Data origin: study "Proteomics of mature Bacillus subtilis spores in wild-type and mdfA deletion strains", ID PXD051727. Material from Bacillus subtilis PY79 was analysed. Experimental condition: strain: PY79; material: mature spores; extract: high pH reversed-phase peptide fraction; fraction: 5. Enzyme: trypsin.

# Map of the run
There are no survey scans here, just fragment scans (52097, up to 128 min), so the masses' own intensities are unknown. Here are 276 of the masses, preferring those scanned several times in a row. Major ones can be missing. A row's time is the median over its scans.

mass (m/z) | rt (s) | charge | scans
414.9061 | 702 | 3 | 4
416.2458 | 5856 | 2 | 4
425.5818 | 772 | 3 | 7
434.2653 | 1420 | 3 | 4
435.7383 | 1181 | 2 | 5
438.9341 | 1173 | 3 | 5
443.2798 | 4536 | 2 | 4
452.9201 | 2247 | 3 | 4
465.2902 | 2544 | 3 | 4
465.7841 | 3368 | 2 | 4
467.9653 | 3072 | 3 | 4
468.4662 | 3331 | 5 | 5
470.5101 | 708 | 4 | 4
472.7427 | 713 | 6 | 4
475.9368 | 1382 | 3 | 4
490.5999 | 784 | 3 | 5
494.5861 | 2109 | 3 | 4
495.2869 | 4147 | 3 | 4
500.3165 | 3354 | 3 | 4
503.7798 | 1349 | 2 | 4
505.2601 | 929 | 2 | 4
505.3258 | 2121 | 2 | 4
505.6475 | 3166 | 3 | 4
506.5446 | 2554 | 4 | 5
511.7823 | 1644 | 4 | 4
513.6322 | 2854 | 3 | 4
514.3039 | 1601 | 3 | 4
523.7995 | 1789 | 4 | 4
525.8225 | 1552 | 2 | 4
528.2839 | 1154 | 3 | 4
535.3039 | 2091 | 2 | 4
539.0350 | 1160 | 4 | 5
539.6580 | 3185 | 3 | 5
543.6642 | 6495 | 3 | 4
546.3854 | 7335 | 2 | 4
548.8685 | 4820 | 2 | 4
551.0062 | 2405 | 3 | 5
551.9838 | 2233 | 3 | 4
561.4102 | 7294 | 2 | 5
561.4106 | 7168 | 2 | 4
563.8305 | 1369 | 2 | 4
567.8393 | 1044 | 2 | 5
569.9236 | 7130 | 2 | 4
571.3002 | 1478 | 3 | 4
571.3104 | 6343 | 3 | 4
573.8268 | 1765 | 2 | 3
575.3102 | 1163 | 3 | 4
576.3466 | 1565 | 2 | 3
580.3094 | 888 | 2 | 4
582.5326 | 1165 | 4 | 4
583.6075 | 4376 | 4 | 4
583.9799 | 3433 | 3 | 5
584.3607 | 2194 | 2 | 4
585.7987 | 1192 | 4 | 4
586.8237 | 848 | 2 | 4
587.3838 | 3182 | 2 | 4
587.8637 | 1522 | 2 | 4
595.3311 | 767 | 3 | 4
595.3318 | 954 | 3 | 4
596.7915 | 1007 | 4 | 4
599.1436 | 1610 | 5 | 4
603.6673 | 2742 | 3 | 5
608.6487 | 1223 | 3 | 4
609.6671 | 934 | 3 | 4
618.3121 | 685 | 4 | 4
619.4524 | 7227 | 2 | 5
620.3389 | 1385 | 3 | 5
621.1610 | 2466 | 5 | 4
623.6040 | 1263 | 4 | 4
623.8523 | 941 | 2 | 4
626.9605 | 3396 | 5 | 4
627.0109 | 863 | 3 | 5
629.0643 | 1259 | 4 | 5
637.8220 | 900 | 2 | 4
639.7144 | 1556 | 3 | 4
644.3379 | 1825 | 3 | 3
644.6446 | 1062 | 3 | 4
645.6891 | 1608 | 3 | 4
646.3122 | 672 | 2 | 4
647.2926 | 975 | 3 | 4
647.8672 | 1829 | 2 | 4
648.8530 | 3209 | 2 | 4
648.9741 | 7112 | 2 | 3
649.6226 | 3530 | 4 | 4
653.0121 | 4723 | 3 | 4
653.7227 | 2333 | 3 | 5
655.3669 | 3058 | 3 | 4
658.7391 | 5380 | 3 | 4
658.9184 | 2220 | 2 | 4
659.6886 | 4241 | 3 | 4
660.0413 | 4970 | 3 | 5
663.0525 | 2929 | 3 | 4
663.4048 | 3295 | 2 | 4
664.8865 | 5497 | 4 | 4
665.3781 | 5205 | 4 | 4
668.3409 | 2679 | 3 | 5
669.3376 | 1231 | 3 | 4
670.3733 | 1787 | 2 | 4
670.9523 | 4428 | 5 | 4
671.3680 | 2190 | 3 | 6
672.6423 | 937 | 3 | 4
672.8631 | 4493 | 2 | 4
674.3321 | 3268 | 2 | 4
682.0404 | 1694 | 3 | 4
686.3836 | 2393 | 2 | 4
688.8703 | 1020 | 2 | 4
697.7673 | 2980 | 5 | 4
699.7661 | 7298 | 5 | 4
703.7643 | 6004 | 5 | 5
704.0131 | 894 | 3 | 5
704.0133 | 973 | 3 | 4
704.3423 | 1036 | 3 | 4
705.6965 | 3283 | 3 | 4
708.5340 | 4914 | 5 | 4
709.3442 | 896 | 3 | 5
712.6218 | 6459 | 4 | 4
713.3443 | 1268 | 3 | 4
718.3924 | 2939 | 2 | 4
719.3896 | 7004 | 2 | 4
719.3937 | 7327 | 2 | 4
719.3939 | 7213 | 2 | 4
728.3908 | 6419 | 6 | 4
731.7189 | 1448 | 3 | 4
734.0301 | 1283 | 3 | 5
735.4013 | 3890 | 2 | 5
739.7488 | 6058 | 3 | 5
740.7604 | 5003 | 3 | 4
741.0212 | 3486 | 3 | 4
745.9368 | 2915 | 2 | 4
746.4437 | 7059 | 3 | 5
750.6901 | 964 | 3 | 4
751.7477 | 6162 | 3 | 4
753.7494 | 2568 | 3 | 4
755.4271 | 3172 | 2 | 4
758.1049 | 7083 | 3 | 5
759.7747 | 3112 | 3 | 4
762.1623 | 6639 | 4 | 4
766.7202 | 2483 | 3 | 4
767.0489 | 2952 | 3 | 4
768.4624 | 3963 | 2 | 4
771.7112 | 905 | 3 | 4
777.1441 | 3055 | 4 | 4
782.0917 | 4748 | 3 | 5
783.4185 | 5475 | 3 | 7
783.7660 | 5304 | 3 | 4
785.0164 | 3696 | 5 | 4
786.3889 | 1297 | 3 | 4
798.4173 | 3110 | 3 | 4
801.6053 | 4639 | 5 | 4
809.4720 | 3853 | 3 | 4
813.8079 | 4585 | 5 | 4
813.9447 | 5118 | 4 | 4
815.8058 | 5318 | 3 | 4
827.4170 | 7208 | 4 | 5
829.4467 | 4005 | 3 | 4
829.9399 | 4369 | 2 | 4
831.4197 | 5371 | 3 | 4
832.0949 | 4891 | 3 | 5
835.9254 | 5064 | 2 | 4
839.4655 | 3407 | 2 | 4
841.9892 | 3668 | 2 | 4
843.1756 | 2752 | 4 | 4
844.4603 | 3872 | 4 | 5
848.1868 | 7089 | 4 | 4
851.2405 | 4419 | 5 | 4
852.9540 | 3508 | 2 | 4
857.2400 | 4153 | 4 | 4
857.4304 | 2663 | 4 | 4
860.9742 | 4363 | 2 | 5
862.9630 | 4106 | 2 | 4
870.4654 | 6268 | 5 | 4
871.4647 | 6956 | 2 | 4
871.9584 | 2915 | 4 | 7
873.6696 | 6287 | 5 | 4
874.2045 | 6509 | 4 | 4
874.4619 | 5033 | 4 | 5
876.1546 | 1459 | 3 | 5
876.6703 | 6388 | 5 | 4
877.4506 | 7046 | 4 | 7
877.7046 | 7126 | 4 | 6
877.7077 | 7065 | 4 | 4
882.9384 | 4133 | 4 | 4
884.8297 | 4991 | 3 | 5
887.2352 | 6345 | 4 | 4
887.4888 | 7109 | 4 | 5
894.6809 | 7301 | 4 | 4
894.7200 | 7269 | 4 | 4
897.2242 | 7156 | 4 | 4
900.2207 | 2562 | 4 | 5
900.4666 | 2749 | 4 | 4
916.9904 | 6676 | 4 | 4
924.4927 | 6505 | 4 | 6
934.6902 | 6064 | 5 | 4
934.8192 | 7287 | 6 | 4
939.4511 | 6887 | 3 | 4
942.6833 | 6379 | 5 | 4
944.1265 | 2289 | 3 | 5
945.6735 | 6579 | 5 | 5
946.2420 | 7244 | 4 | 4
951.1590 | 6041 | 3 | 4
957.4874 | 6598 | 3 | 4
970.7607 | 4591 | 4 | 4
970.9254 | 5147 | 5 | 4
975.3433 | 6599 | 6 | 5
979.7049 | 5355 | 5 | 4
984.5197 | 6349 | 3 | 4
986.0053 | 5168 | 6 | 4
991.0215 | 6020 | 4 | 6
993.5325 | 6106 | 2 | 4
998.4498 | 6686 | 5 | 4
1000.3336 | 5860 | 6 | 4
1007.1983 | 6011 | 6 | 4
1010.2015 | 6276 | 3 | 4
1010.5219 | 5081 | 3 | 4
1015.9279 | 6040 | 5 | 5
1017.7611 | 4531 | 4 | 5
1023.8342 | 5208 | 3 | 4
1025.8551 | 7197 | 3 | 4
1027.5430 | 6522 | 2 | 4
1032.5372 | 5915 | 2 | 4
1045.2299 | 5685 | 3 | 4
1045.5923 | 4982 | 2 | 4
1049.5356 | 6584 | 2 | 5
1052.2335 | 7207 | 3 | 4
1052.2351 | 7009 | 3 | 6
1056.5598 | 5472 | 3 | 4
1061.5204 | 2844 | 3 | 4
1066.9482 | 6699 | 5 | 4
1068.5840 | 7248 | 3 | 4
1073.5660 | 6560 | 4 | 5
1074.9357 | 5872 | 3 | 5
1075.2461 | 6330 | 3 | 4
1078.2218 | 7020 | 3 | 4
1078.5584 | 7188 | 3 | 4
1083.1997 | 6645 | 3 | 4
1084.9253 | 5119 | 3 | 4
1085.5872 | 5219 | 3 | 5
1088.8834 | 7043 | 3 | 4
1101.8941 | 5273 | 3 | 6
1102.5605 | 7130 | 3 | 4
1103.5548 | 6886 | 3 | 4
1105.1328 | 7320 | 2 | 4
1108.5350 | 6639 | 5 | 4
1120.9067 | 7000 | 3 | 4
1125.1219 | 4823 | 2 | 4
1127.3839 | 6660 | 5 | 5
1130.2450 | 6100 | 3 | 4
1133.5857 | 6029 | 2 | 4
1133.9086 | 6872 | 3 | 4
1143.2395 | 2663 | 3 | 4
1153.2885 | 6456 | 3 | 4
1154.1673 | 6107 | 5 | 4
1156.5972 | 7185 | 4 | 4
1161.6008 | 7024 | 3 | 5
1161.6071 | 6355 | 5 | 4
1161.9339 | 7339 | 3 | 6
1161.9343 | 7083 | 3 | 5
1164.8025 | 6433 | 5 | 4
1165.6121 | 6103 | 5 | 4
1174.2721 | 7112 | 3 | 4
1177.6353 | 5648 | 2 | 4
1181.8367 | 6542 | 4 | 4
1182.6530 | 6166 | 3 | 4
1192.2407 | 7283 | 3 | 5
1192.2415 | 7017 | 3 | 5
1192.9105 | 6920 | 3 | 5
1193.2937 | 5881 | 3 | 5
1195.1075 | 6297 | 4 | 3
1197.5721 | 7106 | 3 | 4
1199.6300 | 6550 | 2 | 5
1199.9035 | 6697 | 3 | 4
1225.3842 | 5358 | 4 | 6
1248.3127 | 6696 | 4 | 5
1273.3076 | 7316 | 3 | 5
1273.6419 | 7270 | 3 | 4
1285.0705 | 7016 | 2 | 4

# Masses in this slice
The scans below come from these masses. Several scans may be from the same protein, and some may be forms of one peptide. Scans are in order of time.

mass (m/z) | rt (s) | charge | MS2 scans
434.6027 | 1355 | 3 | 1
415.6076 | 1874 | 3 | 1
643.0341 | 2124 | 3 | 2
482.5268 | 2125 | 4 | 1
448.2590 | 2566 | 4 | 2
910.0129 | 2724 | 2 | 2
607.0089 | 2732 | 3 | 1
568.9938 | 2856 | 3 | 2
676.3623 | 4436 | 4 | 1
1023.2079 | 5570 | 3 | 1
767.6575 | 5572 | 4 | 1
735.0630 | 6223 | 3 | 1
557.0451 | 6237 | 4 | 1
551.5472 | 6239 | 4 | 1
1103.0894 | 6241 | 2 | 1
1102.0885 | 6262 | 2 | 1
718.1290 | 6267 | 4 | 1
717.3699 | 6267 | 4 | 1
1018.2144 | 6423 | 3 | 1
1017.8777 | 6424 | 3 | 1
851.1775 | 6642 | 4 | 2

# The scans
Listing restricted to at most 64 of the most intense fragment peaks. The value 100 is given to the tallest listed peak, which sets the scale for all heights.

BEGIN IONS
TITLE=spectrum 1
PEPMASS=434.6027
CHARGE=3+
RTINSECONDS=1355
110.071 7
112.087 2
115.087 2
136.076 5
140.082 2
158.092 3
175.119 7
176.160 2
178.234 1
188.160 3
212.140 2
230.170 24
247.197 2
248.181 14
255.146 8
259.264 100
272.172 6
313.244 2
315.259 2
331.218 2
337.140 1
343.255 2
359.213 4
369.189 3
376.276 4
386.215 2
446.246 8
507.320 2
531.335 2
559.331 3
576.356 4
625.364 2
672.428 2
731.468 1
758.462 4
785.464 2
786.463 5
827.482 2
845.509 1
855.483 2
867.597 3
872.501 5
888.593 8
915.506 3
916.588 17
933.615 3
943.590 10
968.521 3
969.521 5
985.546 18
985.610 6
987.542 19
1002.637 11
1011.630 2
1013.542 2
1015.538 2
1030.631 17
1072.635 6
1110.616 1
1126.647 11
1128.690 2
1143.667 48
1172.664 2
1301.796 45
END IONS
Putative peptide: [TMT6plex]-ESLK[TMT6plex]NPR
Conf.: confident
From: Octanoyltransferase LipM (lipM, P54511)
Marked peaks: 112.087 (immonium R-17); 158.092 (y(1)-17); 175.119 (y(1)); 230.170 (tag ion); 255.146 (y(2)-17); 272.172 (y(2)); 331.218 (a(1)); 359.213 (b(1)); 369.189 (y(3)-17); 386.215 (y(3)); 446.246 (b(2)); 531.335 (a(3)); 559.331 (b(3)); 888.593 (a(4)); 916.588 (b(4)); 943.590 (y(6)); 1002.637 (a(5)); 1030.631 (b(5)); 1301.796 (prec)

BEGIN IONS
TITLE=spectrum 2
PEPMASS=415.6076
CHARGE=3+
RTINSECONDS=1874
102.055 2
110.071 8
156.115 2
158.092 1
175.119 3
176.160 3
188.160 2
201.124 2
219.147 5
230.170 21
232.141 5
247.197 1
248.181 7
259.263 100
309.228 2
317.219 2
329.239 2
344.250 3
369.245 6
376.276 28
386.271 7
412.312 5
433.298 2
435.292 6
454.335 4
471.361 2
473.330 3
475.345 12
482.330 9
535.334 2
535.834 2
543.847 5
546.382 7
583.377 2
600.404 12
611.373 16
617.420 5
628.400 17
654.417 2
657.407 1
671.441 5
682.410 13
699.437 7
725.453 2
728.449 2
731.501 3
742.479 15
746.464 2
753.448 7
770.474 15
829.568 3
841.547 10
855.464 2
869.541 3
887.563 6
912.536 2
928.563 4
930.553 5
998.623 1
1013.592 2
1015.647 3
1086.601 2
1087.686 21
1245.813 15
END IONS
Putative peptide: [TMT6plex]-RIEAAVK[TMT6plex]
Conf.: confident
From: Spore photoproduct lyase (splB, P37956)
Marked peaks: 102.055 (immonium E); 230.170 (tag ion); 376.276 (y(1)); 386.271 (b(1)); 471.361 (a(2)); 475.345 (y(2)); 482.330 (b(2)-17); 546.382 (y(3)); 600.404 (a(3)); 611.373 (b(3)-17); 617.420 (y(4)); 628.400 (b(3)); 671.441 (a(4)); 682.410 (b(4)-17); 699.437 (b(4)); 728.449 (y(5)-18); 742.479 (a(5)); 746.464 (y(5)); 753.448 (b(5)-17); 770.474 (b(5)); 841.547 (a(6)); 869.541 (b(6))

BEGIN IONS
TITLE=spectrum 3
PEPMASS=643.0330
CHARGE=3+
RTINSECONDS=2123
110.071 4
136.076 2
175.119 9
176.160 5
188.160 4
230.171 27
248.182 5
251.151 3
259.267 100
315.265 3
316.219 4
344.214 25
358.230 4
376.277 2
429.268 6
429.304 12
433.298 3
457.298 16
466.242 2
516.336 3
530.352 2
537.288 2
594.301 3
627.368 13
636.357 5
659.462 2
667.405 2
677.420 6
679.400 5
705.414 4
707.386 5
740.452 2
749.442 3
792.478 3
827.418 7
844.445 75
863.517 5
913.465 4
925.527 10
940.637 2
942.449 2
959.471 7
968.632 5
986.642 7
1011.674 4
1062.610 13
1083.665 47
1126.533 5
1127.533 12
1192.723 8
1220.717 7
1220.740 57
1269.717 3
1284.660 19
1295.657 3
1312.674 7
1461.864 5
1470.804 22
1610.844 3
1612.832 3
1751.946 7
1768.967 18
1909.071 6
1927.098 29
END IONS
Putative peptide: [TMT6plex]-NIPGK[TMT6plex]N[Deamidated]HLQQYR
Conf.: confident
From: Spore photoproduct lyase (splB, P37956)
Marked peaks: 110.071 (immonium H); 136.076 (immonium Y); 175.119 (y(1)); 230.171 (tag ion); 316.219 (a(1)); 344.214 (b(1)); 429.304 (a(2)); 457.298 (b(2)); 466.242 (y(3)); 594.301 (y(4)); 627.368 (int(PGK[TMT6plex]N[Deamidated])); 667.405 (b(8)(2+)); 707.386 (y(5)); 827.418 (y(6)-17); 844.445 (y(6)); 940.637 (a(5)); 942.449 (y(7)-17); 959.471 (y(7)); 968.632 (b(5)); 1083.665 (b(6)); 1192.723 (a(7)); 1220.717 (b(7)); 1461.864 (b(9)); 1470.804 (y(10)); 1927.098 (prec)

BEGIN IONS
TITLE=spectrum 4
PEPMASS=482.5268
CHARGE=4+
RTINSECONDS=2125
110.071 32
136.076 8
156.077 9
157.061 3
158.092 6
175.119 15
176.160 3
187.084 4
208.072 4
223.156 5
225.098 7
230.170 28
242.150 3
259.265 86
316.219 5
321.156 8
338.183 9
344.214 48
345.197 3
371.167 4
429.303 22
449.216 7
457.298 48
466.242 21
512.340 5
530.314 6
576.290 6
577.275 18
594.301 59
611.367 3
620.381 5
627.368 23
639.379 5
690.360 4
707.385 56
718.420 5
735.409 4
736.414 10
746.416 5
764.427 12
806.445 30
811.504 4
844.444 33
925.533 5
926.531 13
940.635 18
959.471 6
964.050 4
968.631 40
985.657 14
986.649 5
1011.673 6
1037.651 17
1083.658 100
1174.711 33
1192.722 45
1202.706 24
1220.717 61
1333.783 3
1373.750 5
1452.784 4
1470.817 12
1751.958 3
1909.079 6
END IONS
The same neutral mass as scan 3, in a different charge state and at about the same time. Recurring here: that scan's b(6), b(7), y(1), y(3), y(4), y(5), y(6) and y(7).
Putative peptide: [TMT6plex]-NIPGK[TMT6plex]N[Deamidated]HLQQYR
Conf.: confident
From: Spore photoproduct lyase (splB, P37956)
Marked peaks: 110.071 (immonium H); 136.076 (immonium Y); 158.092 (y(1)-17); 175.119 (y(1)); 230.170 (tag ion); 242.150 (int(LQ)); 316.219 (a(1)); 321.156 (y(2)-17); 338.183 (y(2)); 344.214 (b(1)); 429.303 (a(2)); 449.216 (y(3)-17); 457.298 (b(2)); 466.242 (y(3)); 512.340 (int(PGK[TMT6plex])); 530.314 (int(GK[TMT6plex]N[Deamidated])); 576.290 (y(4)-18); 577.275 (y(4)-17); 594.301 (y(4)); 611.367 (b(4)); 627.368 (int(PGK[TMT6plex]N[Deamidated])); 690.360 (y(5)-17); 707.385 (y(5)); 764.427 (int(PGK[TMT6plex]N[Deamidated]H)); 844.444 (y(6)); 940.635 (a(5)); 959.471 (y(7)); 964.050 (prec(2+)); 968.631 (b(5)); 1083.658 (b(6)); 1192.722 (a(7)); 1202.706 (b(7)-18); 1220.717 (b(7)); 1373.750 (y(9))

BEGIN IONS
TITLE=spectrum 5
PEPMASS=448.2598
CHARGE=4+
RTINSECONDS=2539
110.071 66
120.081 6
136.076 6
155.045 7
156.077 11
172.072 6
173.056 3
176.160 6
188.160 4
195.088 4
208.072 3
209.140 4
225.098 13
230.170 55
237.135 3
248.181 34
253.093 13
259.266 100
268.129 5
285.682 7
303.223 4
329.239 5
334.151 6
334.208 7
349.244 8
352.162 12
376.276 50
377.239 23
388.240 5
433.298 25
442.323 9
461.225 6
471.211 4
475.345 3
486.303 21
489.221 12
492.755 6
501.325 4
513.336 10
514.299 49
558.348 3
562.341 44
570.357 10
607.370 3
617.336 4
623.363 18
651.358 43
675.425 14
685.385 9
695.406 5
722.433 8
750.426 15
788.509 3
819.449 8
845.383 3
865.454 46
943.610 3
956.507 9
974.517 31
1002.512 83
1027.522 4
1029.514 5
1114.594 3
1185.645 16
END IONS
Putative peptide: [TMT6plex]-FHHVDHLLDAK[TMT6plex]
Conf.: confident
From: Spore photoproduct lyase (splB, P37956)
Marked peaks: 110.071 (immonium H); 120.081 (immonium F); 209.140 (int(HV-28)); 225.098 (int(DH-28)); 230.170 (tag ion); 237.135 (int(HV)); 253.093 (int(DH)); 349.244 (a(1)); 352.162 (int(HVD)); 376.276 (y(1)); 377.239 (b(1)); 486.303 (a(2)); 489.221 (int(HHVD)); 492.755 (b(6)-18(2+)); 514.299 (b(2)); 562.341 (y(3)); 623.363 (a(3)); 651.358 (b(3)); 675.425 (y(4)); 722.433 (a(4)); 750.426 (b(4)); 788.509 (y(5)); 865.454 (b(5)); 974.517 (a(6)); 1002.512 (b(6))

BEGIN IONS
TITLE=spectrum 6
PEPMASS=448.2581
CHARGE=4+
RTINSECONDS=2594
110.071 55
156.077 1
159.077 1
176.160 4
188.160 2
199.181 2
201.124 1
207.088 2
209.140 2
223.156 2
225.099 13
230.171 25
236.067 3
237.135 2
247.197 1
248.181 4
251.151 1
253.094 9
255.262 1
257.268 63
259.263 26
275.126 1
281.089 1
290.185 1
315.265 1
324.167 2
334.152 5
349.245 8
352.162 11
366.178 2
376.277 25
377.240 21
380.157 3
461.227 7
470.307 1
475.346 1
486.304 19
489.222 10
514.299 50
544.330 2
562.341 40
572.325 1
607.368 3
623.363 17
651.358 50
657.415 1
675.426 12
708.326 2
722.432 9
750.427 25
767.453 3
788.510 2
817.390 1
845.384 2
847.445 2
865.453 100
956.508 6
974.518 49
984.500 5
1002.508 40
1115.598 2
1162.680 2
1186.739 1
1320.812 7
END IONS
The same precursor as scan 5. Shared peaks include scan 5's b(3), b(4), b(5), b(6), y(1), y(3), y(4) and y(5).
Putative peptide: [TMT6plex]-FHHVDHLLDAK[TMT6plex]
Conf.: confident
From: Spore photoproduct lyase (splB, P37956)
Marked peaks: 110.071 (immonium H); 209.140 (int(HV-28)); 223.156 (int(HL-28)); 225.099 (int(DH-28)); 230.171 (tag ion); 237.135 (int(HV)); 251.151 (int(HL)); 253.094 (int(DH)); 275.126 (int(HH)); 349.245 (a(1)); 352.162 (int(HVD)); 366.178 (int(DHL)); 376.277 (y(1)); 377.240 (b(1)); 486.304 (a(2)); 489.222 (int(HHVD)); 514.299 (b(2)); 544.330 (y(3)-18); 562.341 (y(3)); 623.363 (a(3)); 651.358 (b(3)); 657.415 (y(4)-18); 675.426 (y(4)); 722.432 (a(4)); 750.427 (b(4)); 788.510 (y(5)); 847.445 (b(5)-18); 865.453 (b(5)); 974.518 (a(6)); 984.500 (b(6)-18); 1002.508 (b(6)); 1115.598 (b(7))

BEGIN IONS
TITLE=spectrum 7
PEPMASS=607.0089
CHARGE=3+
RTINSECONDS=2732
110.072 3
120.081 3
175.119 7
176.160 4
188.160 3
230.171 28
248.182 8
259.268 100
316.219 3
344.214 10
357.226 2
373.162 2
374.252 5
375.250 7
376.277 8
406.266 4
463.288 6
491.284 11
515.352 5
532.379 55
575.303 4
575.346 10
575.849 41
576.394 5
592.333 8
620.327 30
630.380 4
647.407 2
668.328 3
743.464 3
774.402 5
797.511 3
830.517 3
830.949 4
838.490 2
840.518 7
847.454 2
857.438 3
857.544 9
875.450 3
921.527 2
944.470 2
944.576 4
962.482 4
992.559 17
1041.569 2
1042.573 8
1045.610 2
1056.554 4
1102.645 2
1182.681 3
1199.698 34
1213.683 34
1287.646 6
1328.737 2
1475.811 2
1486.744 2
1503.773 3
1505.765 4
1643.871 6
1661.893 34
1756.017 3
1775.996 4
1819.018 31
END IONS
Putative peptide: [TMT6plex]-NFEPGTSPLDK[TMT6plex]R
Conf.: confident
From: Spore photoproduct lyase (splB, P37956)
Marked peaks: 120.081 (immonium F); 175.119 (y(1)); 230.171 (tag ion); 316.219 (a(1)); 344.214 (b(1)); 463.288 (a(2)); 491.284 (b(2)); 515.352 (y(2)-17); 532.379 (y(2)); 592.333 (a(3)); 620.327 (b(3)); 630.380 (y(3)-17); 647.407 (y(3)); 743.464 (y(4)-17); 774.402 (b(5)); 840.518 (y(5)-17); 847.454 (a(6)); 857.438 (b(6)-18); 857.544 (y(5)); 875.450 (b(6)); 944.470 (b(7)-18); 944.576 (y(6)); 962.482 (b(7)); 1102.645 (y(8)); 1182.681 (y(9)-17); 1199.698 (y(9)); 1287.646 (b(10)); 1328.737 (y(10)); 1475.811 (y(11)); 1819.018 (prec)

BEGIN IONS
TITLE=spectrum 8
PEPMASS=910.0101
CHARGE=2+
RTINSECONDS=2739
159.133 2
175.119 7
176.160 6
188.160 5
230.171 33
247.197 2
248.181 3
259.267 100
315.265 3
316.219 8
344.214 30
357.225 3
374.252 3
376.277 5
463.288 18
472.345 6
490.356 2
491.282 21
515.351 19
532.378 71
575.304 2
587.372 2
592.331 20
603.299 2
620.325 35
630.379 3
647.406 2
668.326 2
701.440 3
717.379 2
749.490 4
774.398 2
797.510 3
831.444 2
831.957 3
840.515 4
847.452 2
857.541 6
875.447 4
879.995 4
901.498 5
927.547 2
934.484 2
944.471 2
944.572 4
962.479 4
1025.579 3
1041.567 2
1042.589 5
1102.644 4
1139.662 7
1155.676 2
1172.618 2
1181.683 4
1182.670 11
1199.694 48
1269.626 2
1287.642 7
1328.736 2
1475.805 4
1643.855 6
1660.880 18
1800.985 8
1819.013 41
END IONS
The same neutral mass as scan 7, in a different charge state and at about the same time. The peaks in common include scan 7's y(2), y(3), y(5), y(6), y(8), y(9), y(10) and y(11).
Putative peptide: [TMT6plex]-NFEPGTSPLDK[TMT6plex]R
Conf.: confident
From: Spore photoproduct lyase (splB, P37956)
Marked peaks: 175.119 (y(1)); 230.171 (tag ion); 316.219 (a(1)); 344.214 (b(1)); 463.288 (a(2)); 491.282 (b(2)); 515.351 (y(2)-17); 532.378 (y(2)); 592.331 (a(3)); 603.299 (b(3)-17); 620.325 (b(3)); 630.379 (y(3)-17); 647.406 (y(3)); 717.379 (b(4)); 774.398 (b(5)); 840.515 (y(5)-17); 847.452 (a(6)); 857.541 (y(5)); 875.447 (b(6)); 901.498 (prec-17(2+)); 927.547 (y(6)-17); 934.484 (a(7)); 944.471 (b(7)-18); 944.572 (y(6)); 962.479 (b(7)); 1102.644 (y(8)); 1172.618 (b(9)); 1181.683 (y(9)-18); 1182.670 (y(9)-17); 1199.694 (y(9)); 1269.626 (b(10)-18); 1287.642 (b(10)); 1328.736 (y(10)); 1475.805 (y(11)); 1819.013 (prec)

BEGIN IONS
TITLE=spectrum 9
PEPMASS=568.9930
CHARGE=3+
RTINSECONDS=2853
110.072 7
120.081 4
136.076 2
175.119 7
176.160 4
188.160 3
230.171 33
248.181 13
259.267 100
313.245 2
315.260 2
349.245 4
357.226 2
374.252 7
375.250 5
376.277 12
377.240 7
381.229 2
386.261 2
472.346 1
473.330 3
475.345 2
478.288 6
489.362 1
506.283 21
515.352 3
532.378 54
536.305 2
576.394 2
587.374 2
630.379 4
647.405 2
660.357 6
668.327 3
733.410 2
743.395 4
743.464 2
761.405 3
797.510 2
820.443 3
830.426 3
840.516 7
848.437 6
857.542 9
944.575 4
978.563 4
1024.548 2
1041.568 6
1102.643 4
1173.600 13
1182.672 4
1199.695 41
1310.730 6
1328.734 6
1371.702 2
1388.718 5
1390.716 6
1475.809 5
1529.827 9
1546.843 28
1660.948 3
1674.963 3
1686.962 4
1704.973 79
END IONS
Relative to scan 7, this peptide measures about 114.05 Da lighter. The peaks in common include that scan's y(1), y(2), y(3), y(5), y(6), y(8), y(9) and y(10). Moved by the same mass: that scan's b(2) to 377.240 (b(1) here), b(3) to 506.283 (b(2) here), b(5) to 660.357 (b(4) here), b(6) to 761.405 (b(5) here), b(7) to 848.437 (b(6) here).
Putative peptide: [TMT6plex]-FEPGTSPLDK[TMT6plex]R
Conf.: confident
From: Spore photoproduct lyase (splB, P37956)
Marked peaks: 120.081 (immonium F); 175.119 (y(1)); 230.171 (tag ion); 349.245 (a(1)); 377.240 (b(1)); 478.288 (a(2)); 506.283 (b(2)); 515.352 (y(2)-17); 532.378 (y(2)); 630.379 (y(3)-17); 647.405 (y(3)); 660.357 (b(4)); 733.410 (a(5)); 743.395 (b(5)-18); 743.464 (y(4)-17); 761.405 (b(5)); 820.443 (a(6)); 830.426 (b(6)-18); 840.516 (y(5)-17); 848.437 (b(6)); 857.542 (y(5)); 944.575 (y(6)); 1102.643 (y(8)); 1173.600 (b(9)); 1182.672 (y(9)-17); 1199.695 (y(9)); 1310.730 (y(10)-18); 1328.734 (y(10)); 1704.973 (prec)

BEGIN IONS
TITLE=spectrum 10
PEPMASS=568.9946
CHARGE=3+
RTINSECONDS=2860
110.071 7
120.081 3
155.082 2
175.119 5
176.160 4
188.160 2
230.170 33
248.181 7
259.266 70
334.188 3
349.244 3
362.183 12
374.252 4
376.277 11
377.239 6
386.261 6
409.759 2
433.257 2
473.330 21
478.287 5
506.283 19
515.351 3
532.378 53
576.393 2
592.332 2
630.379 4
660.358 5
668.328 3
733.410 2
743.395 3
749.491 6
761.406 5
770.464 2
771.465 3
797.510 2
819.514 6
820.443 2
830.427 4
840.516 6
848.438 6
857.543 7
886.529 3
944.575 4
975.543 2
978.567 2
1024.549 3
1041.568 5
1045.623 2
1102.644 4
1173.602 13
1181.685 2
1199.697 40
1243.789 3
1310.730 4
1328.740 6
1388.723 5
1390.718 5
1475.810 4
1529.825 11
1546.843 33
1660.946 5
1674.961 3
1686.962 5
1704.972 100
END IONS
Same precursor as scan 9 and at about the same time. The peaks in common include that scan's b(9), y(1), y(2), y(5), y(6), y(8), y(9) and y(10).
Putative peptide: [TMT6plex]-FEPGTSPLDK[TMT6plex]R
Conf.: confident
From: Spore photoproduct lyase (splB, P37956)
Marked peaks: 120.081 (immonium F); 175.119 (y(1)); 230.170 (tag ion); 349.244 (a(1)); 377.239 (b(1)); 478.287 (a(2)); 506.283 (b(2)); 515.351 (y(2)-17); 532.378 (y(2)); 630.379 (y(3)-17); 660.358 (b(4)); 733.410 (a(5)); 743.395 (b(5)-18); 761.406 (b(5)); 820.443 (a(6)); 830.427 (b(6)-18); 840.516 (y(5)-17); 848.438 (b(6)); 857.543 (y(5)); 944.575 (y(6)); 1045.623 (y(7)); 1102.644 (y(8)); 1173.602 (b(9)); 1181.685 (y(9)-18); 1199.697 (y(9)); 1310.730 (y(10)-18); 1328.740 (y(10)); 1704.972 (prec)

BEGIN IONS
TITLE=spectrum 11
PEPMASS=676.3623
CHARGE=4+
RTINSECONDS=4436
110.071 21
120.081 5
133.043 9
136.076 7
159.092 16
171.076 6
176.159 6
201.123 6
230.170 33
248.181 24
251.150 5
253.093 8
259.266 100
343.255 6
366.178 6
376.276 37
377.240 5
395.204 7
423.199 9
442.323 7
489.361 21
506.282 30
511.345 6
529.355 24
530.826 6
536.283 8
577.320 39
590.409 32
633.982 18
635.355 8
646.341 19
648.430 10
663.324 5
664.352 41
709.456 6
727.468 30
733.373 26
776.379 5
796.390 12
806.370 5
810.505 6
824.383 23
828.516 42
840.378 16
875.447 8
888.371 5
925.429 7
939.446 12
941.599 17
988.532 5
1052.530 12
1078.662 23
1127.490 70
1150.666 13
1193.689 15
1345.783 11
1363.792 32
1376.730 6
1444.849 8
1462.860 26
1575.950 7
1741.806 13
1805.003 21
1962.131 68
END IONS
Putative peptide: [TMT6plex]-FEASC[Carbamidomethyl]TSDIVGIDHLTHTLK[TMT6plex]
Conf.: confident
From: Spore photoproduct lyase (splB, P37956)
Marked peaks: 110.071 (immonium H); 120.081 (immonium F); 133.043 (immonium C(cam)); 230.170 (tag ion); 251.150 (int(HL)); 253.093 (int(DH)); 366.178 (int(IDH)); 376.276 (y(1)); 377.240 (b(1)); 423.199 (int(GIDH)); 489.361 (y(2)); 506.282 (b(2)); 530.826 (y(7)-18(2+)); 577.320 (b(3)); 590.409 (y(3)); 646.341 (b(4)-18); 664.352 (b(4)); 709.456 (y(4)-18); 727.468 (y(4)); 796.390 (a(5)); 806.370 (b(5)-18); 810.505 (y(5)-18); 824.383 (b(5)); 828.516 (y(5)); 925.429 (b(6)); 941.599 (y(6)); 1078.662 (y(7)); 1127.490 (b(8)); 1193.689 (y(8)); 1345.783 (y(10)-18); 1363.792 (y(10)); 1444.849 (y(11)-18); 1462.860 (y(11)); 1575.950 (y(12))

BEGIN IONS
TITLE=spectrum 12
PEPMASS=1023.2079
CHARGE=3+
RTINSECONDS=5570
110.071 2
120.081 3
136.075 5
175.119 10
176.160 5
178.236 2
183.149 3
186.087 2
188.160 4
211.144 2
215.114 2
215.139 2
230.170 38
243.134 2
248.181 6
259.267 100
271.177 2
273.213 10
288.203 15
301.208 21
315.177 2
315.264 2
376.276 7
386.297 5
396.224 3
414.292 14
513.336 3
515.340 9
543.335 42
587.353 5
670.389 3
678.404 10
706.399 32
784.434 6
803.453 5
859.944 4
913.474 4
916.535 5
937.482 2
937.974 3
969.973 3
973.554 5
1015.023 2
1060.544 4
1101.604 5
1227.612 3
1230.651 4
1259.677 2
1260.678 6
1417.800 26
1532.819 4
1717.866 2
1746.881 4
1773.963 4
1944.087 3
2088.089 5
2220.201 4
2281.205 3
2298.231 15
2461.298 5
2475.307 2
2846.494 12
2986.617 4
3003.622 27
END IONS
Putative peptide: [TMT6plex]-ALEYPLGQELQDK[TMT6plex]FENM[Oxidation]GIEIR
Conf.: confident
From: Spore photoproduct lyase (splB, P37956)
Marked peaks: 120.081 (immonium F); 136.075 (immonium Y); 175.119 (y(1)); 230.170 (tag ion); 271.177 (y(2)-17); 273.213 (a(1)); 288.203 (y(2)); 301.208 (b(1)); 386.297 (a(2)); 396.224 (int(PLGQ)); 414.292 (b(2)); 515.340 (a(3)); 543.335 (b(3)); 587.353 (y(5)); 670.389 (y(6)-64); 678.404 (a(4)); 706.399 (b(4)); 784.434 (y(7)-64); 803.453 (b(5)); 913.474 (y(8)-64); 916.535 (b(6)); 973.554 (b(7)); 1060.544 (y(9)-64); 1230.651 (b(9)); 1417.800 (y(10)-64); 1532.819 (y(11)-64); 1773.963 (y(13)-64); 1944.087 (b(13)); 2088.089 (y(16)-64); 2220.201 (b(15)); 2298.231 (y(18)-64); 2461.298 (y(19)-64)

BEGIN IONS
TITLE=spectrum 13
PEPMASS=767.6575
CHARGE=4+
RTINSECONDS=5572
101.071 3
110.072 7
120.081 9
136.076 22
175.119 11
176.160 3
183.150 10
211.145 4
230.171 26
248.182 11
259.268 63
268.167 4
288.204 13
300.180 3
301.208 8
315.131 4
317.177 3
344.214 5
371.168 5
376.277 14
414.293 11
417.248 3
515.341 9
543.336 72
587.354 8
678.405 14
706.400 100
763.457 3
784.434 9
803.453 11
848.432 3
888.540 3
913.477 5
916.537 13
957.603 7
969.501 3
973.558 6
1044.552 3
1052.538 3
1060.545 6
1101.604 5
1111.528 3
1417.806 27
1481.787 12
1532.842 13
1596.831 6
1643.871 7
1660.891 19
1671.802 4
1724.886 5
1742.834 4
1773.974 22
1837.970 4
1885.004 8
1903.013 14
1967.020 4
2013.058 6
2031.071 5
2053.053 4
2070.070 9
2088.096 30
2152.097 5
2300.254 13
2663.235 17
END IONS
Same neutral mass as scan 12, in a different charge state and at about the same time. Recurring here: scan 12's b(3), b(4), b(5), b(6), b(7), y(1), y(2) and y(5).
Putative peptide: [TMT6plex]-ALEYPLGQELQDK[TMT6plex]FENM[Oxidation]GIEIR
Conf.: confident
From: Spore photoproduct lyase (splB, P37956)
Marked peaks: 101.071 (immonium Q); 120.081 (immonium F); 136.076 (immonium Y); 175.119 (y(1)); 183.150 (int(PL-28)); 211.145 (int(PL)); 230.171 (tag ion); 268.167 (int(PLG)); 288.204 (y(2)); 301.208 (b(1)); 315.131 (int(GQE)); 414.293 (b(2)); 417.248 (y(3)); 515.341 (a(3)); 543.336 (b(3)); 587.354 (y(5)); 678.405 (a(4)); 706.400 (b(4)); 784.434 (y(7)-64); 803.453 (b(5)); 848.432 (y(7)); 888.540 (a(6)); 913.477 (y(8)-64); 916.537 (b(6)); 973.558 (b(7)); 1060.545 (y(9)-64); 1417.806 (y(10)-64); 1596.831 (y(11)); 1660.891 (y(12)-64); 1724.886 (y(12)); 1773.974 (y(13)-64); 1837.970 (y(13)); 1903.013 (y(14)-64); 1967.020 (y(14)); 2031.071 (y(15)-64); 2088.096 (y(16)-64); 2152.097 (y(16))

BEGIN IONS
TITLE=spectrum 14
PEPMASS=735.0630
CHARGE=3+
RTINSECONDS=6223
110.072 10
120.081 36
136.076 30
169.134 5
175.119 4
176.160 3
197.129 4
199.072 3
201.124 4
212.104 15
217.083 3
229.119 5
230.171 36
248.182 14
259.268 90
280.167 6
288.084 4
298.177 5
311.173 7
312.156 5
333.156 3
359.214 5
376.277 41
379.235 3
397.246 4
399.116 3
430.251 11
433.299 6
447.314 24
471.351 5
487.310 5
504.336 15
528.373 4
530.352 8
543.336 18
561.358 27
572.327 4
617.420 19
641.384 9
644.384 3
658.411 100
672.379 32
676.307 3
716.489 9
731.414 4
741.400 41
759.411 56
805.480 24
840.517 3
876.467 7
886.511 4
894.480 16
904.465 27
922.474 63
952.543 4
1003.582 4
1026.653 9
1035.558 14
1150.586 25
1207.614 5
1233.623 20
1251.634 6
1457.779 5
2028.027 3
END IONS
Putative peptide: [TMT6plex]-EALESYIDTFFPNAK[TMT6plex]
Conf.: confident
From: Spore photoproduct lyase (splB, P37956)
Marked peaks: 120.081 (immonium F); 136.076 (immonium Y); 199.072 (int(ES-18)); 201.124 (int(ID-28)); 212.104 (int(PN)); 217.083 (int(ES)); 229.119 (int(ID)); 230.171 (tag ion); 359.214 (b(1)); 376.277 (y(1)); 430.251 (b(2)); 447.314 (y(2)); 543.336 (b(3)); 561.358 (y(3)); 641.384 (y(4)-17); 644.384 (a(4)); 658.411 (y(4)); 672.379 (b(4)); 731.414 (a(5)); 741.400 (b(5)-18); 759.411 (b(5)); 805.480 (y(5)); 894.480 (a(6)); 904.465 (b(6)-18); 922.474 (b(6)); 952.543 (y(6)); 1035.558 (b(7)); 1150.586 (b(8)); 1233.623 (b(9)-18); 1251.634 (b(9))

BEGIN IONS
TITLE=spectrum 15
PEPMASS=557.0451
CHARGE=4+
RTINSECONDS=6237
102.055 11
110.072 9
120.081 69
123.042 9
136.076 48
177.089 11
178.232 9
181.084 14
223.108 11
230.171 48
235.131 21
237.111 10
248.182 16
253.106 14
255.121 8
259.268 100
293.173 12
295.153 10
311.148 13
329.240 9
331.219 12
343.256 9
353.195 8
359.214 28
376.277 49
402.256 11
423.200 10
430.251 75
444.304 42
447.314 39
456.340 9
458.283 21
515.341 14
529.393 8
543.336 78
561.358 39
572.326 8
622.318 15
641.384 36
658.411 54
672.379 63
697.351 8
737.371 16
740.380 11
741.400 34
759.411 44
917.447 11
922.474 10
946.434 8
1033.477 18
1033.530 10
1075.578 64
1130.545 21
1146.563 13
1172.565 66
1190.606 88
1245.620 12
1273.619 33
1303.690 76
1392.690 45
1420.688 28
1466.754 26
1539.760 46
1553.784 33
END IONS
Against scan 14, this peptide measures about 21.98 Da heavier. Shared peaks include scan 14's b(3), b(4), b(5), b(6), y(1), y(2), y(3) and y(4). Moved by the same mass: scan 14's b(8) to 1172.565, b(9) to 1273.619.
Putative peptide: [TMT6plex]-EALESYIDTFFPNAK[TMT6plex] and a sodium ion in place of a proton (+21.982 Da), position not fixed by the fragments
Conf.: fairly confident
From: Spore photoproduct lyase (splB, P37956)
Marked peaks: 102.055 (immonium E); 120.081 (immonium F); 136.076 (immonium Y); 230.171 (tag ion); 331.219 (a(1)); 359.214 (b(1)); 376.277 (y(1)); 402.256 (a(2)); 430.251 (b(2)); 447.314 (y(2)); 515.341 (a(3)); 543.336 (b(3)); 561.358 (y(3)); 641.384 (y(4)-17); 658.411 (y(4)); 672.379 (b(4)); 741.400 (b(5)-18); 759.411 (b(5)); 922.474 (b(6)); 1172.565 (b(8)); 1190.606 (y(8)); 1245.620 (a(9)); 1273.619 (b(9)); 1303.690 (y(9)); 1392.690 (a(10)); 1420.688 (b(10)); 1466.754 (y(10)); 1553.784 (y(11))

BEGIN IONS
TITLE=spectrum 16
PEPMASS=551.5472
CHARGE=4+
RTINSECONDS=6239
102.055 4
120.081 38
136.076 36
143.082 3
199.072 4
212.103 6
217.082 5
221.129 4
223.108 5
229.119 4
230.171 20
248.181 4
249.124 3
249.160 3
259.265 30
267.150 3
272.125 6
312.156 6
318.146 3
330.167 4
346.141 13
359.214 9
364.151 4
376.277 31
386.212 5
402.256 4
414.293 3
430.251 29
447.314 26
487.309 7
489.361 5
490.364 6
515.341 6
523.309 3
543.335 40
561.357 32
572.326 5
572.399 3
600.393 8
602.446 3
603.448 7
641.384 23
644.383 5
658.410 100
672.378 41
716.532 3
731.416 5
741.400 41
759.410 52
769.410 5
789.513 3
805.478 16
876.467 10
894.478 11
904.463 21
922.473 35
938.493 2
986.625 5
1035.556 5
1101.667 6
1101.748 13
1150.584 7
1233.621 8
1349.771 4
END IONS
Same neutral mass as scan 14, in a different charge state and at about the same time. Shared peaks include that scan's b(6), b(7), b(8), y(1), y(2), y(3), y(4) and y(5).
Putative peptide: [TMT6plex]-EALESYIDTFFPNAK[TMT6plex]
Conf.: confident
From: Spore photoproduct lyase (splB, P37956)
Marked peaks: 102.055 (immonium E); 120.081 (immonium F); 136.076 (immonium Y); 199.072 (int(ES-18)); 212.103 (int(PN)); 217.082 (int(ES)); 221.129 (int(TF-28)); 229.119 (int(ID)); 230.171 (tag ion); 249.124 (int(TF)); 312.156 (int(LES-18)); 330.167 (int(LES)); 346.141 (int(DTF-18)); 359.214 (b(1)); 364.151 (int(DTF)); 376.277 (y(1)); 402.256 (a(2)); 430.251 (b(2)); 447.314 (y(2)); 515.341 (a(3)); 543.335 (b(3)); 561.357 (y(3)); 641.384 (y(4)-17); 644.383 (a(4)); 658.410 (y(4)); 672.378 (b(4)); 731.416 (a(5)); 741.400 (b(5)-18); 759.410 (b(5)); 805.478 (y(5)); 894.478 (a(6)); 904.463 (b(6)-18); 922.473 (b(6)); 1035.556 (b(7)); 1150.584 (b(8)); 1233.621 (b(9)-18)

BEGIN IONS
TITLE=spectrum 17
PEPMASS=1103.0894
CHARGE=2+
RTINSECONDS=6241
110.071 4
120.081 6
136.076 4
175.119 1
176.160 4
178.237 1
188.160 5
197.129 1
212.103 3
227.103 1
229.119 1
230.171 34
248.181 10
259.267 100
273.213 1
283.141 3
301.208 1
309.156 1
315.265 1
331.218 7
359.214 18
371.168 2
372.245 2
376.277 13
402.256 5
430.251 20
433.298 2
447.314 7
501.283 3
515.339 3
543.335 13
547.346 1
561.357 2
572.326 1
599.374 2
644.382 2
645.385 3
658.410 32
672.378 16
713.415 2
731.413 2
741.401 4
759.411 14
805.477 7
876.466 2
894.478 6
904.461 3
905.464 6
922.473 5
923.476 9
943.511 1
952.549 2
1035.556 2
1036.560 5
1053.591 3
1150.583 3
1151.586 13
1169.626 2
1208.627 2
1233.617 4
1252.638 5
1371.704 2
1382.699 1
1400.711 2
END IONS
Putative peptide: [TMT6plex]-EALESYIDTFFPNAK[TMT6plex] at M+2
Conf.: confident
From: Spore photoproduct lyase (splB, P37956)
Marked peaks: 120.081 (immonium F); 136.076 (immonium Y); 212.103 (int(PN)); 229.119 (int(ID)); 230.171 (tag ion); 283.141 (int(PNA)); 331.218 (a(1)); 359.214 (b(1)); 376.277 (y(1)); 402.256 (a(2)); 430.251 (b(2)); 447.314 (y(2)); 515.339 (a(3)); 543.335 (b(3)); 561.357 (y(3)); 644.382 (a(4)); 645.385 (a(4) M+1); 658.410 (y(4)); 672.378 (b(4)); 731.413 (a(5)); 741.401 (b(5)-18); 759.411 (b(5)); 805.477 (y(5)); 894.478 (a(6)); 904.461 (b(6)-18); 905.464 (b(6)-18 M+1); 922.473 (b(6)); 923.476 (b(6) M+1); 952.549 (y(6)); 1035.556 (b(7)); 1036.560 (y(7)-17); 1053.591 (y(7)); 1150.583 (b(8)); 1151.586 (y(8)-17); 1233.617 (b(9)-18)

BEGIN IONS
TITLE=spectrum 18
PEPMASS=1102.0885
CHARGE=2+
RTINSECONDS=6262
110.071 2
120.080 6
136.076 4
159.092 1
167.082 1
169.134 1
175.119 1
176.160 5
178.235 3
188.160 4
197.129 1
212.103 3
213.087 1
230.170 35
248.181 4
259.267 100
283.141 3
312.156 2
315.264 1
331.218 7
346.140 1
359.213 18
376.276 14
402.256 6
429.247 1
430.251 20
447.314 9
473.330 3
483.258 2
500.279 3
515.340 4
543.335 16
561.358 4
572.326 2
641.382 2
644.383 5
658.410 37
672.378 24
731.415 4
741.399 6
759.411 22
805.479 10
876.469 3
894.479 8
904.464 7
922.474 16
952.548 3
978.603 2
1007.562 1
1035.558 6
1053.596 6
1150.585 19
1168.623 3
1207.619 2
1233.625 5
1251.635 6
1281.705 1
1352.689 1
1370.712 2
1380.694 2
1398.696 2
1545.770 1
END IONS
Same neutral mass as scan 16, in a different charge state and at about the same time. Shared peaks include that scan's b(6), b(7), b(8), y(1), y(2), y(3), y(4) and y(5).
Putative peptide: [TMT6plex]-EALESYIDTFFPNAK[TMT6plex]
Conf.: confident
From: Spore photoproduct lyase (splB, P37956)
Marked peaks: 120.080 (immonium F); 136.076 (immonium Y); 212.103 (int(PN)); 230.170 (tag ion); 283.141 (int(PNA)); 331.218 (a(1)); 359.213 (b(1)); 376.276 (y(1)); 402.256 (a(2)); 430.251 (b(2)); 447.314 (y(2)); 515.340 (a(3)); 543.335 (b(3)); 561.358 (y(3)); 641.382 (y(4)-17); 644.383 (a(4)); 658.410 (y(4)); 672.378 (b(4)); 731.415 (a(5)); 741.399 (b(5)-18); 759.411 (b(5)); 805.479 (y(5)); 894.479 (a(6)); 904.464 (b(6)-18); 922.474 (b(6)); 952.548 (y(6)); 1007.562 (a(7)); 1035.558 (b(7)); 1053.596 (y(7)); 1150.585 (b(8)); 1168.623 (y(8)); 1233.625 (b(9)-18); 1251.635 (b(9)); 1281.705 (y(9)); 1370.712 (a(10)); 1380.694 (b(10)-18); 1398.696 (b(10)); 1545.770 (b(11))

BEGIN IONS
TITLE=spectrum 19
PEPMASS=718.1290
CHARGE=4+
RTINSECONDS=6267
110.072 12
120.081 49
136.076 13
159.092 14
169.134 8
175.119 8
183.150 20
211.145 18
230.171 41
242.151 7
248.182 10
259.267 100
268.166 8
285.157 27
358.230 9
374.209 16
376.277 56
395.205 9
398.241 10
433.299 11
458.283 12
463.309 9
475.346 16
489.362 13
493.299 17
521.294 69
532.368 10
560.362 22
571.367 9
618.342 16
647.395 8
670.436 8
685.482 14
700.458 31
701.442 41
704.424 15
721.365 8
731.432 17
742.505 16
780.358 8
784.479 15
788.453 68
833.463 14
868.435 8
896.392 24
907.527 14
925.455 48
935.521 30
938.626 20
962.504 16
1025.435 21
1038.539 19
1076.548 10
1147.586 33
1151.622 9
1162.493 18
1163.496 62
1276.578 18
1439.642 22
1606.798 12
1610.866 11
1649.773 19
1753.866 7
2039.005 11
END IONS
Putative peptide: [TMT6plex]-AGYPLGFIVAPIYIHEGWEEGYR at M+3
Conf.: confident
From: Spore photoproduct lyase (splB, P37956)
Marked peaks: 110.072 (immonium H); 120.081 (immonium F); 136.076 (immonium Y); 159.092 (immonium W); 175.119 (y(1)); 230.171 (tag ion); 268.166 (int(PLG)); 358.230 (b(2)); 374.209 (int(YPL)); 395.205 (y(3)); 493.299 (a(3)); 521.294 (b(3)); 618.342 (b(4)); 731.432 (b(5)); 788.453 (b(6)); 896.392 (y(7)); 907.527 (a(7)); 935.521 (b(7)); 1025.435 (y(8)); 1162.493 (y(9)); 1163.496 (y(9) M+1)

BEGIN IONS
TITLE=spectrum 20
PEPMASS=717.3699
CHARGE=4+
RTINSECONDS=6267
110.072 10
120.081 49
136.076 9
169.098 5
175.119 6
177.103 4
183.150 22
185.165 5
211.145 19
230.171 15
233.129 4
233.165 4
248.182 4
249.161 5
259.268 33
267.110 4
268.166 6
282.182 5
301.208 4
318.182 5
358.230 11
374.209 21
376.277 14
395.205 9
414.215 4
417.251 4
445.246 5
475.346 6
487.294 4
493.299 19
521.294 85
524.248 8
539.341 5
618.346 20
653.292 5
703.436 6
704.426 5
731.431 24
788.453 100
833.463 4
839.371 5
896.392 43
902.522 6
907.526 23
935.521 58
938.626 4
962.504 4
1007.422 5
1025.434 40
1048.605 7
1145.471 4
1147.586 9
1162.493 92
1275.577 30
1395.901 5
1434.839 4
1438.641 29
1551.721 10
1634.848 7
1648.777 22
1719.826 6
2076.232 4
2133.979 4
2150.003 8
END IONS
Putative peptide: [TMT6plex]-AGYPLGFIVAPIYIHEGWEEGYR
Conf.: fairly confident
From: Spore photoproduct lyase (splB, P37956)
Marked peaks: 110.072 (immonium H); 120.081 (immonium F); 136.076 (immonium Y); 169.098 (int(AP)); 175.119 (y(1)); 183.150 (int(PL-28)); 211.145 (int(PL)); 230.171 (tag ion); 267.110 (int(HE)); 268.166 (int(PLG)); 282.182 (int(API)); 301.208 (b(1)); 318.182 (int(LGF)); 358.230 (b(2)); 374.209 (int(YPL)); 395.205 (y(3)); 414.215 (int(YIH)); 417.251 (int(GFIV)); 445.246 (int(APIY)); 487.294 (int(PIYI)); 493.299 (a(3)); 521.294 (b(3)); 524.248 (y(4)); 618.346 (b(4)); 653.292 (y(5)); 703.436 (a(5)); 731.431 (b(5)); 788.453 (b(6)); 839.371 (y(6)); 896.392 (y(7)); 907.526 (a(7)); 935.521 (b(7)); 1007.422 (y(8)-18); 1025.434 (y(8)); 1048.605 (b(8)); 1145.471 (y(9)-17); 1162.493 (y(9)); 1275.577 (y(10)); 1438.641 (y(11)); 1551.721 (y(12)); 1648.777 (y(13)); 1719.826 (y(14))

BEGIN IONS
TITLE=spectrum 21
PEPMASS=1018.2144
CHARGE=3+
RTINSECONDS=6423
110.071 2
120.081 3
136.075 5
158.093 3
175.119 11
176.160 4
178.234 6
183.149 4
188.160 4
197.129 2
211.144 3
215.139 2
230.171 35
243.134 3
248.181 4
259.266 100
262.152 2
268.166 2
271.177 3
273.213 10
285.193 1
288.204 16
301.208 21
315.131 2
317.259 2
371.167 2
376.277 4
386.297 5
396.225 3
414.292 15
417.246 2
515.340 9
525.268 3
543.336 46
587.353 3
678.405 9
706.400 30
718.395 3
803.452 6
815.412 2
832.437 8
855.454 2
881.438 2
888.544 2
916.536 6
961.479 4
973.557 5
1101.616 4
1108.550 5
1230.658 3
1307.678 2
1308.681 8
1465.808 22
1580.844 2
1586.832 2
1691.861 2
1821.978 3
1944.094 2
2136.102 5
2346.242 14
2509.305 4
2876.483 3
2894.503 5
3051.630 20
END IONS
Putative peptide: [TMT6plex]-ALEYPLGQELQDK[TMT6plex]FENMGIEIR at M+1
Conf.: confident
From: Spore photoproduct lyase (splB, P37956)
Marked peaks: 120.081 (immonium F); 136.075 (immonium Y); 158.093 (y(1)-17); 175.119 (y(1)); 183.149 (int(PL-28)); 211.144 (int(PL)); 215.139 (int(LE-28)); 230.171 (tag ion); 243.134 (int(LE)); 268.166 (int(PLG)); 271.177 (y(2)-17); 273.213 (a(1)); 288.204 (y(2)); 301.208 (b(1)); 315.131 (int(GQE)); 386.297 (a(2)); 396.225 (int(PLGQ)); 414.292 (b(2)); 417.246 (y(3)); 515.340 (a(3)); 525.268 (int(PLGQE)); 543.336 (b(3)); 587.353 (y(5)); 678.405 (a(4)); 706.400 (b(4)); 718.395 (y(6)); 803.452 (b(5)); 815.412 (y(7)-17); 832.437 (y(7)); 888.544 (a(6)); 916.536 (b(6)); 961.479 (y(8)); 973.557 (b(7)); 1101.616 (b(8)); 1108.550 (y(9)); 1230.658 (b(9)); 1465.808 (y(10)); 1580.844 (y(11)); 1586.832 (b(12)); 1691.861 (y(12)-17); 1821.978 (y(13)); 1944.094 (b(13)); 2136.102 (y(16)); 2346.242 (y(18)); 2509.305 (y(19)); 3051.630 (prec)

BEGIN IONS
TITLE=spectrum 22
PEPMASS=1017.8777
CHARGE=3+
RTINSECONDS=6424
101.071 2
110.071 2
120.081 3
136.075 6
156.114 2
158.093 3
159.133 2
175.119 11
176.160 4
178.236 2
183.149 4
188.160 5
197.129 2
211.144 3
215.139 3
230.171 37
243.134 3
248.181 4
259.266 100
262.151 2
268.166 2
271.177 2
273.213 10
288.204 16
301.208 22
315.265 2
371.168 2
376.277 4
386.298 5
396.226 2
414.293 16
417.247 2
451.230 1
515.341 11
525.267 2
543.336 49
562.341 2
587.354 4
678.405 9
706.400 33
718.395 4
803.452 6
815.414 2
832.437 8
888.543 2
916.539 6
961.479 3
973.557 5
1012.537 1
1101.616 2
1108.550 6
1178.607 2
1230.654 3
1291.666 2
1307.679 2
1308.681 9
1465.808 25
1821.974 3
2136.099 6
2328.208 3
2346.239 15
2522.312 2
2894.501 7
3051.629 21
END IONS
Compared with scan 13, the neutral mass is about 15.99 Da lighter. Shared peaks include that scan's b(4), b(5), b(6), b(7), y(1), y(2), y(3) and y(5). Shifted by that mass: scan 13's y(7) to 832.437, y(13) to 1821.974, y(16) to 2136.099.
Putative peptide: [TMT6plex]-ALEYPLGQELQDK[TMT6plex]FENMGIEIR
Conf.: confident
From: Spore photoproduct lyase (splB, P37956)
Marked peaks: 101.071 (immonium Q); 120.081 (immonium F); 136.075 (immonium Y); 158.093 (y(1)-17); 175.119 (y(1)); 183.149 (int(PL-28)); 211.144 (int(PL)); 215.139 (int(LE-28)); 230.171 (tag ion); 243.134 (int(LE)); 268.166 (int(PLG)); 271.177 (y(2)-17); 273.213 (a(1)); 288.204 (y(2)); 301.208 (b(1)); 386.298 (a(2)); 396.226 (int(PLGQ)); 414.293 (b(2)); 417.247 (y(3)); 515.341 (a(3)); 525.267 (int(PLGQE)); 543.336 (b(3)); 587.354 (y(5)); 678.405 (a(4)); 706.400 (b(4)); 718.395 (y(6)); 803.452 (b(5)); 815.414 (y(7)-17); 832.437 (y(7)); 888.543 (a(6)); 916.539 (b(6)); 961.479 (y(8)); 973.557 (b(7)); 1101.616 (b(8)); 1108.550 (y(9)); 1230.654 (b(9)); 1465.808 (y(10)); 1821.974 (y(13)); 2136.099 (y(16)); 2346.239 (y(18)); 2522.312 (b(18)); 3051.629 (prec)

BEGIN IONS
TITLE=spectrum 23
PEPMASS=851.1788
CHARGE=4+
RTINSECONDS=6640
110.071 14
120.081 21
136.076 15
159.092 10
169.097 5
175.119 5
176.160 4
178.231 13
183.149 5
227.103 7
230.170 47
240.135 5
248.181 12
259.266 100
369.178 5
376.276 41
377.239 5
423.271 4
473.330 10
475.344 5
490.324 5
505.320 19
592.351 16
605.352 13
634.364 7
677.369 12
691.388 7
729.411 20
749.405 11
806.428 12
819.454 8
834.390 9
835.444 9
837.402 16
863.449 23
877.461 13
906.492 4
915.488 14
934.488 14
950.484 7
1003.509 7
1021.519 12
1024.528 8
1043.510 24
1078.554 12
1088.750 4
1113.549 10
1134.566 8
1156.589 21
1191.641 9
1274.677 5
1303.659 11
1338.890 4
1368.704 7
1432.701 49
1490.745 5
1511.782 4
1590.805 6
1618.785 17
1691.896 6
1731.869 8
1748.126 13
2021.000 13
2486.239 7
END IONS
Putative peptide: [TMT6plex]-FIDSGNASPAFNM[Oxidation]ALDEALLYWHSEK[TMT6plex] at M+1
Conf.: fairly confident
Other candidates: [TMT6plex]-FIDSGNASPAFN[Deamidated]M[Oxidation]ALDEALLYWHSEK[TMT6plex] (doubtful); [TMT6plex]-FIDSGNASP[Oxidation]AFNMALDEALLYWHSEK[TMT6plex] at M+1 (doubtful)
From: Octanoyltransferase LipM (lipM, P54511)
Marked peaks (best match): 110.071 (immonium H); 120.081 (immonium F); 136.076 (immonium Y); 159.092 (immonium W); 169.097 (int(PA)); 230.170 (tag ion); 376.276 (y(1)); 377.239 (b(1)); 490.324 (b(2)); 505.320 (y(2)); 592.351 (y(3)); 605.352 (b(3)); 729.411 (y(4)); 749.405 (b(5)); 863.449 (b(6)); 906.492 (a(7)); 915.488 (y(5)); 934.488 (b(7)); 1003.509 (b(8)-18); 1021.519 (b(8)); 1078.554 (y(6)); 1191.641 (y(7)); 1432.701 (b(12)-18); 2486.239 (b(21))

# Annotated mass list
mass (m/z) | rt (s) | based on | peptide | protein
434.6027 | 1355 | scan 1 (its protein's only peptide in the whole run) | [TMT6plex]-ESLK[TMT6plex]NPR | lipM (rests on one peptide)
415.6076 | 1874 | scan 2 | [TMT6plex]-RIEAAVK[TMT6plex] | splB
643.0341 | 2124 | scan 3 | [TMT6plex]-NIPGK[TMT6plex]N[Deamidated]HLQQYR | splB
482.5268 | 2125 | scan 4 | [TMT6plex]-NIPGK[TMT6plex]N[Deamidated]HLQQYR | splB
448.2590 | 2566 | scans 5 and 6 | [TMT6plex]-FHHVDHLLDAK[TMT6plex] | splB
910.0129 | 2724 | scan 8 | [TMT6plex]-NFEPGTSPLDK[TMT6plex]R | splB
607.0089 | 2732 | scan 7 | [TMT6plex]-NFEPGTSPLDK[TMT6plex]R | splB
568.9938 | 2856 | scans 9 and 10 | [TMT6plex]-FEPGTSPLDK[TMT6plex]R | splB
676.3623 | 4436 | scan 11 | [TMT6plex]-FEASC[Carbamidomethyl]TSDIVGIDHLTHTLK[TMT6plex] | splB
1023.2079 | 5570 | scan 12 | [TMT6plex]-ALEYPLGQELQDK[TMT6plex]FENM[Oxidation]GIEIR | splB
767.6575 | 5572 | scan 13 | [TMT6plex]-ALEYPLGQELQDK[TMT6plex]FENM[Oxidation]GIEIR | splB
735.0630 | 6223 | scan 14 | [TMT6plex]-EALESYIDTFFPNAK[TMT6plex] | splB
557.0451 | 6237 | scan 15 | [TMT6plex]-EALESYIDTFFPNAK[TMT6plex] with a sodium ion in place of a proton (+21.982 Da) (unlocalised) | splB
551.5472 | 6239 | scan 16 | [TMT6plex]-EALESYIDTFFPNAK[TMT6plex] | splB
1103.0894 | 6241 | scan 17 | [TMT6plex]-EALESYIDTFFPNAK[TMT6plex] at M+2 | splB
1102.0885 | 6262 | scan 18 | [TMT6plex]-EALESYIDTFFPNAK[TMT6plex] | splB
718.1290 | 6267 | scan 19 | [TMT6plex]-AGYPLGFIVAPIYIHEGWEEGYR at M+3 | splB
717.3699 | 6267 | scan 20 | [TMT6plex]-AGYPLGFIVAPIYIHEGWEEGYR | splB
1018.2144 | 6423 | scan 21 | [TMT6plex]-ALEYPLGQELQDK[TMT6plex]FENMGIEIR at M+1 | splB
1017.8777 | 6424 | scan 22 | [TMT6plex]-ALEYPLGQELQDK[TMT6plex]FENMGIEIR | splB
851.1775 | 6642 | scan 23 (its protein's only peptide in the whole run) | [TMT6plex]-FIDSGNASPAFNM[Oxidation]ALDEALLYWHSEK[TMT6plex] at M+1 (modification uncertain) | lipM (rests on one peptide)

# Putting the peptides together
- Scans 1 and 23: 2 peptides of Octanoyltransferase LipM (lipM, P54511). These scans cover residues 8-33 and 140-146 of its 278 residues.
- Scans 2, 3, 4, 5, 6, 7, 8, 9, 10, 11, 12, 13, 14, 15, 16, 17, 18, 19, 20, 21 and 22: 9 peptides of Spore photoproduct lyase (splB, P37956). These scans cover residues 16-37, 47-58, 137-156, 176-186, 205-222, 226-248 and 323-337 of its 342 residues.